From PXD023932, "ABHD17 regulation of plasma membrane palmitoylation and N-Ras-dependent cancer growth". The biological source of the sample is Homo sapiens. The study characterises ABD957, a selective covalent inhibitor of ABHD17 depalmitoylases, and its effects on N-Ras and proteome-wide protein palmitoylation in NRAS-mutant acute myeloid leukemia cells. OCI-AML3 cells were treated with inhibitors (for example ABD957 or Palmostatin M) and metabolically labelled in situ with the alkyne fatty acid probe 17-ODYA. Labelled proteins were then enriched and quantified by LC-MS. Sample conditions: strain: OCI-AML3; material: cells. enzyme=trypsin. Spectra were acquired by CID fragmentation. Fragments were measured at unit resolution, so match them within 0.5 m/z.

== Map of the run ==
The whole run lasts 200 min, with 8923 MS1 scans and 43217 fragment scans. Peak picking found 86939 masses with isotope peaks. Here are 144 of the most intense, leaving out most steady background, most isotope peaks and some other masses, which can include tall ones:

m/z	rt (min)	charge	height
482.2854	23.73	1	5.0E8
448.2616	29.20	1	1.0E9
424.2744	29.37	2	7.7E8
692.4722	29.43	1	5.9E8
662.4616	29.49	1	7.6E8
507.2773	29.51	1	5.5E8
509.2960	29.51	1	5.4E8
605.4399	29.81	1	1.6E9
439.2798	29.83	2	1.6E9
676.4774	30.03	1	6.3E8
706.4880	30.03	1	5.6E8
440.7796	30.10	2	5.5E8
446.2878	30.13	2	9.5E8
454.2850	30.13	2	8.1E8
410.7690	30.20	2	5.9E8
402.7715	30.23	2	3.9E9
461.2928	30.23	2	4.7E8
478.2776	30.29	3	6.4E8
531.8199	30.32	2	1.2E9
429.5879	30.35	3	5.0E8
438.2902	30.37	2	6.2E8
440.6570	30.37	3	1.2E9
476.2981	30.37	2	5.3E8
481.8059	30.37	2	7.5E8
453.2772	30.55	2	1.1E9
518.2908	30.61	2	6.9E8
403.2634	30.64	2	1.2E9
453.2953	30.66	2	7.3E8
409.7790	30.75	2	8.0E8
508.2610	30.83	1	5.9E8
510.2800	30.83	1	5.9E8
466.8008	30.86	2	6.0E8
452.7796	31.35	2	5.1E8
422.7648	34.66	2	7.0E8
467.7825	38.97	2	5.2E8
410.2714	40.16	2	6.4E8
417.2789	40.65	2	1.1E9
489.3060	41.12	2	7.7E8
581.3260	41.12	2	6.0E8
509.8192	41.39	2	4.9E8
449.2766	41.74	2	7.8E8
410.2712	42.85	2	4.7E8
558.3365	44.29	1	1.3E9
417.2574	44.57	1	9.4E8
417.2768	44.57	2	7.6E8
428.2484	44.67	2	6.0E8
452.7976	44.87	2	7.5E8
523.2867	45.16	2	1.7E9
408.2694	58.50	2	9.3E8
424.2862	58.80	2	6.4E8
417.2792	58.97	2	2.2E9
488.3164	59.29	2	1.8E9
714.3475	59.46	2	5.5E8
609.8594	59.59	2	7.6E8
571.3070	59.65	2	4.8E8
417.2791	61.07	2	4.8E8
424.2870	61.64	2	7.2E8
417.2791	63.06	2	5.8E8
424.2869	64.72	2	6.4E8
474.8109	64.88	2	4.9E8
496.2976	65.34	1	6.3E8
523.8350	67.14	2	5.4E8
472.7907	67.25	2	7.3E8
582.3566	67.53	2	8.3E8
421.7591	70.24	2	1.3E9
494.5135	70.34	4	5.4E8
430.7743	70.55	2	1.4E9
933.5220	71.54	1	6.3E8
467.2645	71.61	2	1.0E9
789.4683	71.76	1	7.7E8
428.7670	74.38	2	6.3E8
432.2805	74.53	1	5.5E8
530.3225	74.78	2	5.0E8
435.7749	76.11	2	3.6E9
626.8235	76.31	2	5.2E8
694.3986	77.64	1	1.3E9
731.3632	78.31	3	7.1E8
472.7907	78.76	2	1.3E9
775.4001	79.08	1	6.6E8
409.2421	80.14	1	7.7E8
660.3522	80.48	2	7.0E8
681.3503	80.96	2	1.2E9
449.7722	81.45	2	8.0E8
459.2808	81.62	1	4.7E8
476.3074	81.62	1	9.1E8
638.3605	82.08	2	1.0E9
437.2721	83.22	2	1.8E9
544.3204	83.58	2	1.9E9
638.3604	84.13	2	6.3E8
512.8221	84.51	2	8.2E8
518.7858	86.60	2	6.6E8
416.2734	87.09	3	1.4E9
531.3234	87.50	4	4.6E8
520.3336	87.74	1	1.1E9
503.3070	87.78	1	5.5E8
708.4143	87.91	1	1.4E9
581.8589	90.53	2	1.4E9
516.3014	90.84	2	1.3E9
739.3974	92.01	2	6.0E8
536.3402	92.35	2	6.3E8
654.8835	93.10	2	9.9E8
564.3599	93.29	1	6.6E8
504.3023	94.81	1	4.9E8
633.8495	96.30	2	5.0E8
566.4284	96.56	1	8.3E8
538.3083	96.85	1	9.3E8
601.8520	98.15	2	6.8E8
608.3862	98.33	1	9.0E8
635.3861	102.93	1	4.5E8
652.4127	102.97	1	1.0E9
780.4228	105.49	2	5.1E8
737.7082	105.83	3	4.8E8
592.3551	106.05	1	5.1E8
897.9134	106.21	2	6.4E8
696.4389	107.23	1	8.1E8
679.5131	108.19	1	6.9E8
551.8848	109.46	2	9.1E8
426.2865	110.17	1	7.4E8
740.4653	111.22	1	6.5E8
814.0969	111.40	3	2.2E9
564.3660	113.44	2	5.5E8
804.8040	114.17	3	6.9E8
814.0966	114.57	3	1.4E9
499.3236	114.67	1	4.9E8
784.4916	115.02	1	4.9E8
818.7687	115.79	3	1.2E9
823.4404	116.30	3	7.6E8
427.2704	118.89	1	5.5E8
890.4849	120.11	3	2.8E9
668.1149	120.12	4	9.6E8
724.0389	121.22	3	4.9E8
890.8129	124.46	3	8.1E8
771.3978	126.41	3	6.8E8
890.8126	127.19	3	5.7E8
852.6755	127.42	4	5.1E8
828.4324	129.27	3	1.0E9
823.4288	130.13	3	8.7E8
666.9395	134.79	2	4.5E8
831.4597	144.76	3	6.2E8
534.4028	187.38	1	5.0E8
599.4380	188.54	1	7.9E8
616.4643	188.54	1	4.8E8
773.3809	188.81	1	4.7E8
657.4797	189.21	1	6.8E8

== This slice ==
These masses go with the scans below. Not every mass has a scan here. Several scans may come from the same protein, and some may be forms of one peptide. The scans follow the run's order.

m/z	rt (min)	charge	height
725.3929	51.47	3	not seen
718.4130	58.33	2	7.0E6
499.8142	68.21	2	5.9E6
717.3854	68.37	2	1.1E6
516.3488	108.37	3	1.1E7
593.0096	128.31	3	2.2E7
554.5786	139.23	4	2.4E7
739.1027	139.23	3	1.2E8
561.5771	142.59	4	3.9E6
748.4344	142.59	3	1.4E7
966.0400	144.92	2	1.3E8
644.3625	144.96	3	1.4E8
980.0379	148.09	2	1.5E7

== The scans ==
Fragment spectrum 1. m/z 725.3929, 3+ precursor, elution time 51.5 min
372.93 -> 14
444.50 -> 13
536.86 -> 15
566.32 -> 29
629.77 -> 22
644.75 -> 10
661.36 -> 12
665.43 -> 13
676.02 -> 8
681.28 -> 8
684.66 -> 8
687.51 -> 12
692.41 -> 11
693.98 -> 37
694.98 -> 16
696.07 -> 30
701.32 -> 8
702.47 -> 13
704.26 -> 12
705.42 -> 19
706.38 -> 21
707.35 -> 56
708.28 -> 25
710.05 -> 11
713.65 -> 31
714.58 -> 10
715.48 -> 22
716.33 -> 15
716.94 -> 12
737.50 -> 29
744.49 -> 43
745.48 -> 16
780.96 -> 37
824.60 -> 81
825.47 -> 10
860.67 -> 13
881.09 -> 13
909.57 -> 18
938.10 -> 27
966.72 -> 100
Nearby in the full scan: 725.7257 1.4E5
Sequence: NQGGGLSSSGAGEGQGPK[TMT6plex]K[TMT6plex], probability 99%
From: Bifunctional glutamate/proline--tRNA ligase (EPRS1, P07814)
Annotation:
966.72,y17^2
824.60,y13^2
780.96,y12^2
693.98,y10^2
737.50,y11^2
938.10,y16^2
715.48,y2-H2O
909.57,y15^2
536.86,y6^2
881.09,y14^2
665.43,y9^2
644.75,b15^2 or y17^3
701.32,b8

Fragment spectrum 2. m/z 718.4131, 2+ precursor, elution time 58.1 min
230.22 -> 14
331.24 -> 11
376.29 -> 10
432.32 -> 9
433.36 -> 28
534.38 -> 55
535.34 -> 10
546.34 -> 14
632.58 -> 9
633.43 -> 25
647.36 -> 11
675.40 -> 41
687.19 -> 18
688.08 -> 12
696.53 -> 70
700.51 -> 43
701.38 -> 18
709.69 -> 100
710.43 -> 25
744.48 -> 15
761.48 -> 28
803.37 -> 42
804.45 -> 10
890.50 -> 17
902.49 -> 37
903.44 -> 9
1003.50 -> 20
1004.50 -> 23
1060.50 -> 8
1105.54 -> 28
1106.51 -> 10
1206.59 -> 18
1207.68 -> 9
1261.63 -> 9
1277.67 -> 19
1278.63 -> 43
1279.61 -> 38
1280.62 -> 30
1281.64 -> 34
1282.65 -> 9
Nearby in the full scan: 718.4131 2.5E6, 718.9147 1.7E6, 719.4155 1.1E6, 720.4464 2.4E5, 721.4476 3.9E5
Sequence: [TMT6plex]-TTNEQVTGK[TMT6plex], probability 99%
From: Palmitoyltransferase ZDHHC5 (ZDHHC5, Q9C0B5) (or a close relative)
Annotation:
709.69,parent-H2O^2
534.38,y3
803.37,b5
675.40,b4
902.49,b6
433.36,y2
761.48,y5
1105.54,y8
633.43,y4
1004.50,y7
1003.50,b7
890.50,y6
744.48,y5-NH3
546.34,b3
331.24,b1
647.36,a4
1106.51,y8 13C
804.45,b5 13C
535.34,y3 13C
376.29,y1
903.44,b6 13C
432.32,b2
1060.50,b8

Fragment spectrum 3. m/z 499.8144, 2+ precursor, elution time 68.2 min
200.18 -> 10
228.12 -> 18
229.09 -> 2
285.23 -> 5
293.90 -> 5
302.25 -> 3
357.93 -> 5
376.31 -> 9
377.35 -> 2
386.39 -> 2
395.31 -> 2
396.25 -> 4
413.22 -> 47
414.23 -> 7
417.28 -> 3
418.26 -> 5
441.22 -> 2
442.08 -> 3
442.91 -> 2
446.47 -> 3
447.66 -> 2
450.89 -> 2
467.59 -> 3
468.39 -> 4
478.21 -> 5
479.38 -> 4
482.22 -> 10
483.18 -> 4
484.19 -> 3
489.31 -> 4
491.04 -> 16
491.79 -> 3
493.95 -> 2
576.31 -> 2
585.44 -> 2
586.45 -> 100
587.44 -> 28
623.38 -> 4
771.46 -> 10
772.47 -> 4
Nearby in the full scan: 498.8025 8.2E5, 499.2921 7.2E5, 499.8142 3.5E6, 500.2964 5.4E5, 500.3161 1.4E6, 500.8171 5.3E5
Sequence: unknown

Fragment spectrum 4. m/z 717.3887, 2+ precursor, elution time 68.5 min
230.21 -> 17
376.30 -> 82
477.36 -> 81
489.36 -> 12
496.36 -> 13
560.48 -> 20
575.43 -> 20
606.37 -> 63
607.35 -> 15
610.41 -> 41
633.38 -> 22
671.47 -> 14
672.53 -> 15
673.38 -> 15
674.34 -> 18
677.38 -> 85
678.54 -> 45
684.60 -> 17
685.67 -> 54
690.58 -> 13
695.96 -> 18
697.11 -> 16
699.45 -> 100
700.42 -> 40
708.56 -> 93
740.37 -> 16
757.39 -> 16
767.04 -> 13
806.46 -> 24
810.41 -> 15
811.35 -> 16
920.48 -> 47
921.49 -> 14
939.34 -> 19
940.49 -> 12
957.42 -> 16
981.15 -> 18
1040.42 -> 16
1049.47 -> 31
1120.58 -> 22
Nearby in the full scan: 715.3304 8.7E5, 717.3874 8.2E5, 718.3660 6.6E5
Sequence: LTVAENEAETK[TMT6plex], probability 99%
From: Bifunctional glutamate/proline--tRNA ligase (EPRS1, P07814)
Annotation:
708.56,parent-H2O^2
677.38,y4
376.30,y1
477.36,y2
606.37,y3
920.48,y6
678.54,y4 13C
610.41,y9^2
1049.47,y7
806.46,y5
1120.58,y8
757.39,b7
740.37,b7-NH3
957.42,b9
1040.42,b10-H2O
811.35,b8-NH3
810.41,b8-H2O
607.35,y3 13C
921.49,y6 13C
496.36,b5-H2O

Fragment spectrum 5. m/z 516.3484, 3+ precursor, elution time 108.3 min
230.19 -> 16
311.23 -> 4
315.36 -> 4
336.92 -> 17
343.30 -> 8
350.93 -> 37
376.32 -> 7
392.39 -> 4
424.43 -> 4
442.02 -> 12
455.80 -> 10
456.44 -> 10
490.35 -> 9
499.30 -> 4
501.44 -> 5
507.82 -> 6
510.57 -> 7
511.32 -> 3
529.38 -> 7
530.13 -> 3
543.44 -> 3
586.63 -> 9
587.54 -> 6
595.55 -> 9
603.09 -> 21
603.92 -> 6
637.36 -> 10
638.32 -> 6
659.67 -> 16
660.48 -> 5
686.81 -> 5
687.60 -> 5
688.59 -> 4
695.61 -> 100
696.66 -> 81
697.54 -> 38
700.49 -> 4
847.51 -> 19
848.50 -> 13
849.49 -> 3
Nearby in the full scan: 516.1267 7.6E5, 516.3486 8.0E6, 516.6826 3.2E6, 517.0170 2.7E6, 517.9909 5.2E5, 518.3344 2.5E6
Sequence: [TMT6plex]-LK[TMT6plex]PLFNK[TMT6plex], probability 99%
From: Cation-dependent mannose-6-phosphate receptor (M6PR, P20645)
Annotation:
350.93,b2^2
603.09,y6^2
847.51,y5
637.36,y3
455.80,b4^2
490.35,y2
586.63,b6^2
343.30,b1
529.38,b5^2
376.32,y1
700.49,b2
315.36,a1
424.43,y5^2

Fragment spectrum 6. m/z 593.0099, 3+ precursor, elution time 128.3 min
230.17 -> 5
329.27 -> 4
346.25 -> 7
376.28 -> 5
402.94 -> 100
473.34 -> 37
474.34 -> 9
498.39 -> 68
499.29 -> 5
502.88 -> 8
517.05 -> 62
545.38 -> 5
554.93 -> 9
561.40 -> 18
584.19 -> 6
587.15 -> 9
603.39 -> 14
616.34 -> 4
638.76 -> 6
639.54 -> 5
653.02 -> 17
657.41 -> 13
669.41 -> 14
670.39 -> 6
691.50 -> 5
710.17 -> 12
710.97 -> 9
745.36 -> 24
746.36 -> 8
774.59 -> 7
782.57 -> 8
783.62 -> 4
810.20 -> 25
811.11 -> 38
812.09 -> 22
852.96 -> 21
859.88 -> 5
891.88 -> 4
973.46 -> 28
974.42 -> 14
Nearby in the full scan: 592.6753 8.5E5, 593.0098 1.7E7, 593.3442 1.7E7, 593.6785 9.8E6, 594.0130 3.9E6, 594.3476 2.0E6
Sequence: unidentified

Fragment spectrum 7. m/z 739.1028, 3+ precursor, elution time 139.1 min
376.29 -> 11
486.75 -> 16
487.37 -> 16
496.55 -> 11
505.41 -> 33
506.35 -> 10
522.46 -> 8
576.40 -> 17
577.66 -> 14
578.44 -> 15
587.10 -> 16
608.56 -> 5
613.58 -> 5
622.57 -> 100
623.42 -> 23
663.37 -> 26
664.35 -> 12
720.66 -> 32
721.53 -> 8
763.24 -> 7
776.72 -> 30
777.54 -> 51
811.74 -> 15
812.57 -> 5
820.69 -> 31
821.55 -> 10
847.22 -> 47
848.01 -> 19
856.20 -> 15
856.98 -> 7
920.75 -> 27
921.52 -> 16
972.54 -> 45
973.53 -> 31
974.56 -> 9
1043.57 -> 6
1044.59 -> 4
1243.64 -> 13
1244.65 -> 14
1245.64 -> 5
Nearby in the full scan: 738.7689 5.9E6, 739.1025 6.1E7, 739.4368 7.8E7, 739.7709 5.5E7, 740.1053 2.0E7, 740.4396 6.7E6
Sequence: [TMT6plex]-IHFPLATYAPVISAEK[TMT6plex], probability 90%
From: Tubulin alpha-1B chain (TUBA1B, P68363) (or a close relative)
Annotation:
622.57,b9^2
847.22,b14-H2O^2
972.54,y7
505.41,y2
720.66,b11^2
973.53,y7 13C
820.69,b13^2
776.72,y5 or b12^2
920.75,b15^2
663.37,y4
576.40,y3
486.75,y7^2
587.10,b8^2
856.20,b14^2
811.74,b13-H2O^2
1243.64,b9
664.35,y4 13C
376.29,y1
506.35,y2 13C
522.46,y8^2
1043.57,y8
613.58,b9-H2O^2
1044.59,y8 13C

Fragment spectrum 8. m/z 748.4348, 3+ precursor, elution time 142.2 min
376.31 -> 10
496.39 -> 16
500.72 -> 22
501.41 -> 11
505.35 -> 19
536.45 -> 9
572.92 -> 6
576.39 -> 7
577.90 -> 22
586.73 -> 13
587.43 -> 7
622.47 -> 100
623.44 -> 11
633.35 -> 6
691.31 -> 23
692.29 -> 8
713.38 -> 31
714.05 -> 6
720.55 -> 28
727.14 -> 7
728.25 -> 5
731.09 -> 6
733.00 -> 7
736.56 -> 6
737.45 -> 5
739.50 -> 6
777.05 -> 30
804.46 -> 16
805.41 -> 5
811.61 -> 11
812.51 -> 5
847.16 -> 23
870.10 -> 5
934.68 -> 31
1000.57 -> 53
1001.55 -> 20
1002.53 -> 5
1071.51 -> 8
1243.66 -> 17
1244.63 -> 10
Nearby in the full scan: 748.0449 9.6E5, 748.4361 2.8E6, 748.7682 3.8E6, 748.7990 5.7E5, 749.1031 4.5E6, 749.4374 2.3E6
Sequence: [TMT6plex]-IHFPLATYAPVIS[Formyl]AEK[TMT6plex], probability 40%; alternatively anything else, probability 60%
From: Tubulin alpha-1B chain (TUBA1B, P68363) (or a close relative), if the peptide is right
Annotation:
622.47,b9^2
1000.57,y7
934.68,b15^2
777.05,b12^2
720.55,b11^2
691.31,y4
577.90,b8-H2O^2
500.72,y7^2
1001.55,y7 13C
505.35,y2
1243.66,b9
496.39,b7-H2O^2
804.46,y5
586.73,b8^2
1244.63,b9 13C
376.31,y1
536.45,y8^2
1071.51,y8
692.29,y4 13C
576.39,y3
805.41,y5 13C
870.10,b14^2

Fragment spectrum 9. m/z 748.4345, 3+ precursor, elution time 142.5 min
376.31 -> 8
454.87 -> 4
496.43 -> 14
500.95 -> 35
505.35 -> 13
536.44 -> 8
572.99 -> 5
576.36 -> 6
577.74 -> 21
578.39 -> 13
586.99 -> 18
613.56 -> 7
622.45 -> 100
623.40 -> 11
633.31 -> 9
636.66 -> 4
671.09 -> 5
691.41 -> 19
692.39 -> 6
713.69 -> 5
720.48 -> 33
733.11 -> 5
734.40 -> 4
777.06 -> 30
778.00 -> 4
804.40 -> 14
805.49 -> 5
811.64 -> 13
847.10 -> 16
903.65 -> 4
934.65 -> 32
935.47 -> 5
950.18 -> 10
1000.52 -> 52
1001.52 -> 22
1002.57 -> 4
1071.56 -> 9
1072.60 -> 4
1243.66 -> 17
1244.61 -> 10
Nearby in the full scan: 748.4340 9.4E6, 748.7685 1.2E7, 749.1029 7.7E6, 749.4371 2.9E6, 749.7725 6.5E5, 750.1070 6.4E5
Against scan 7, the neutral mass is about 28.00 Da heavier. Recurring here: scan 7's b8^2, b9, b9^2, b11^2, y1 and y3. Moved by the same mass, divided by the ion's charge: that scan's b15^2 to 934.65, y4 to 691.41, y7 to 1000.52, y7^2 to 500.95, y8 to 1071.56.
Sequence: [TMT6plex]-IHFPLATYAPVIS[Formyl]AEK[TMT6plex], probability 90%
From: Tubulin alpha-1B chain (TUBA1B, P68363) (or a close relative)
Annotation:
622.45,b9^2
1000.52,y7
500.95,y7^2
720.48,b11^2
934.65,b15^2
777.06,b12^2
1001.52,y7 13C
577.74,b8-H2O^2
691.41,y4
586.99,b8^2
1243.66,b9
804.40,y5
496.43,b7-H2O^2
505.35,y2 or b7^2
1244.61,b9 13C
1071.56,y8
376.31,y1
536.44,y8^2
613.56,b9-H2O^2
576.36,y3
692.39,y4 13C
805.49,y5 13C
671.09,b10^2
454.87,b6^2
1072.60,y8 13C
903.65,y6

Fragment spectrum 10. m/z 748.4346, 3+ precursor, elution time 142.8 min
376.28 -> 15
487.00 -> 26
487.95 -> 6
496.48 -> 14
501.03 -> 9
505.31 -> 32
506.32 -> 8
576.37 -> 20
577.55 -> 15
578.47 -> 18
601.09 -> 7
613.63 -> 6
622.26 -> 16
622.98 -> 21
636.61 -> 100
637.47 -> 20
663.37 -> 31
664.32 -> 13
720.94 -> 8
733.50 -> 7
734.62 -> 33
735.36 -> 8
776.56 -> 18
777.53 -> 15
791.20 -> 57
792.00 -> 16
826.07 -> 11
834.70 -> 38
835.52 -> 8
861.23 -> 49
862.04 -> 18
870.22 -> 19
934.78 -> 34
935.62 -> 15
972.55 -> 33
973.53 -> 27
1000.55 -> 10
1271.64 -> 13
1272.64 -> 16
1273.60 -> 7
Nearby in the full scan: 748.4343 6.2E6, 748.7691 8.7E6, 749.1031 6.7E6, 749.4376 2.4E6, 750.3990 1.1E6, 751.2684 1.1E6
Sequence: [TMT6plex]-IHFPLAT[Formyl]YAPVISAEK[TMT6plex], probability 35%; alternatively anything else, probability 65%
From: Tubulin alpha-1B chain (TUBA1B, P68363) (or a close relative), if the peptide is right
Annotation:
636.61,b9^2
791.20,b12^2
861.23,b14-H2O^2
834.70,b13^2
934.78,b15^2
972.55,y7
734.62,b11^2
505.31,y2
663.37,y4
487.00,y7^2
576.37,y3
870.22,b14^2
776.56,y5
376.28,y1
1271.64,b9
664.32,y4 13C
506.32,y2 13C
601.09,b8^2

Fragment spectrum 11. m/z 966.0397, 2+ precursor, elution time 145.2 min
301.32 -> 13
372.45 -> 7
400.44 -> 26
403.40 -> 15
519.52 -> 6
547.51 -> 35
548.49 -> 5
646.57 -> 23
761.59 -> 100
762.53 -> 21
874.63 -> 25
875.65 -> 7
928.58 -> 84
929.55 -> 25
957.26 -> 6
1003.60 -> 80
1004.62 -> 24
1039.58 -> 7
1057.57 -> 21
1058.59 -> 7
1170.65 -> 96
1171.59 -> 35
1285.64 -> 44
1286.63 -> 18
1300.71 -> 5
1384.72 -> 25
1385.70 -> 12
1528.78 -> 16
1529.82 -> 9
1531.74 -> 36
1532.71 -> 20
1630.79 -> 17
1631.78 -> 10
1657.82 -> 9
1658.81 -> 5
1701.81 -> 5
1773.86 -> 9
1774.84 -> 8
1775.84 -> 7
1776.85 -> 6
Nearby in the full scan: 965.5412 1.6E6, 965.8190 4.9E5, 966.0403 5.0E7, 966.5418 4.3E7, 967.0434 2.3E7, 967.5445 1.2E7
Sequence: [TMT6plex]-AVFVDLEPTVIDEVR, probability 99%
From: Tubulin alpha-1B chain (TUBA1B, P68363) (or a close relative)
Annotation:
761.59,b5
1170.65,y10
928.58,y8
1003.60,b7
1285.64,y11
1531.74,y13
1171.59,y10 13C
547.51,b3
400.44,b2
874.63,b6
929.55,y8 13C
1384.72,y12
1004.62,b7 13C
646.57,b4
762.53,b5 13C
1057.57,y9
1532.71,y13 13C
1286.63,y11 13C
1630.79,y14
1528.78,b12
403.40,y3
301.32,b1
1385.70,y12 13C
1631.78,y14 13C
1657.82,b13
1529.82,b12 13C
1039.58,y9-H2O
372.45,a2
875.65,b6 13C
1058.59,y9 13C
519.52,a3
957.26,parent-H2O^2
548.49,b3 13C
1300.71,b10
1658.81,b13 13C

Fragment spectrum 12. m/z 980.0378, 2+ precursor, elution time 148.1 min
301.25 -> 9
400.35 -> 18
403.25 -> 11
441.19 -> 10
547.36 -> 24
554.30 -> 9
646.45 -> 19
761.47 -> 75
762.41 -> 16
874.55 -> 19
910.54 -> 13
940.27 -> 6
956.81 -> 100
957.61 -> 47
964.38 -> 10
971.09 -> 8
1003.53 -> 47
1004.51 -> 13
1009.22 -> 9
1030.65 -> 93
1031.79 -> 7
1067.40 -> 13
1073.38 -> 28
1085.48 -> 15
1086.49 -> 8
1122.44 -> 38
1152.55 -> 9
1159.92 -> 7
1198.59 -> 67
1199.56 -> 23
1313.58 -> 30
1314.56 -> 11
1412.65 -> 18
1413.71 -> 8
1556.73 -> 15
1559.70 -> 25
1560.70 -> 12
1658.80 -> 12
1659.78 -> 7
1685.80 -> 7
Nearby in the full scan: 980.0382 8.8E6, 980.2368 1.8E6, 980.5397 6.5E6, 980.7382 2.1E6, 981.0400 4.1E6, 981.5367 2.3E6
Against scan 11, the neutral mass is about 28.00 Da heavier. The peaks in common include scan 11's b1, b2, b3, b4, b5, b6, b7 and y3. Moved by the same mass: scan 11's b12 to 1556.73, b13 to 1685.80, y8 to 956.81, y9 to 1085.48, y10 to 1198.59.
Sequence: [TMT6plex]-AVFVDLEPT[Formyl]VIDEVR, probability 75%; alternatively anything else, probability 25%
From: Tubulin alpha-1B chain (TUBA1B, P68363) (or a close relative), if the peptide is right
Annotation:
956.81,y8
761.47,b5
1198.59,y10
1003.53,b7
1313.58,y11
1559.70,y13
547.36,b3
1199.56,y10 13C
646.45,b4
874.55,b6
400.35,b2
1412.65,y12
762.41,b5 13C
1556.73,b12
1085.48,y9
1004.51,b7 13C
1067.40,y9-H2O
1560.70,y13 13C
1658.80,y14
1314.56,y11 13C
403.25,y3
301.25,b1
1086.49,y9 13C
971.09,parent-H2O^2
1685.80,b13
1659.78,y14 13C

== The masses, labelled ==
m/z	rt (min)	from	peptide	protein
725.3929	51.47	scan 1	NQGGGLSSSGAGEGQGPK[TMT6plex]K[TMT6plex]	EPRS1
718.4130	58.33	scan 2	[TMT6plex]-TTNEQVTGK[TMT6plex]	ZDHHC5 (or a close relative)
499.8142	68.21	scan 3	unknown	-
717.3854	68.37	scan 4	LTVAENEAETK[TMT6plex]	EPRS1
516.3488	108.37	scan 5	[TMT6plex]-LK[TMT6plex]PLFNK[TMT6plex]	M6PR
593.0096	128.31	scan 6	unknown	-
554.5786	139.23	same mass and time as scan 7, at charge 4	[TMT6plex]-IHFPLATYAPVISAEK[TMT6plex]	TUBA1B (or a close relative)
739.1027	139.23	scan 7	[TMT6plex]-IHFPLATYAPVISAEK[TMT6plex]	TUBA1B (or a close relative)
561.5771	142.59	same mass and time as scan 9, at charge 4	[TMT6plex]-IHFPLATYAPVIS[Formyl]AEK[TMT6plex]	TUBA1B (or a close relative)
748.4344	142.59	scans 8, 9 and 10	[TMT6plex]-IHFPLATYAPVIS[Formyl]AEK[TMT6plex]	TUBA1B (or a close relative)
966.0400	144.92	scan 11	[TMT6plex]-AVFVDLEPTVIDEVR	TUBA1B (or a close relative)
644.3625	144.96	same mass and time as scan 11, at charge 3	[TMT6plex]-AVFVDLEPTVIDEVR	TUBA1B (or a close relative)
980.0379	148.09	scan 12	[TMT6plex]-AVFVDLEPT[Formyl]VIDEVR (uncertain)	TUBA1B (or a close relative), if the peptide is right

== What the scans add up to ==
- Scans 1 and 4: 2 peptides of Bifunctional glutamate/proline--tRNA ligase (EPRS1, P07814). These scans cover residues 992-1010 and 1390-1400 of its 1512 residues.
- Scans 7, 9 and 11: 2 peptides of Tubulin alpha-1B chain (TUBA1B, P68363). These scans cover residues 65-79 and 265-280 of its 451 residues. Each could also come from a close relative. Scans 8, 10 and 12 may belong here too.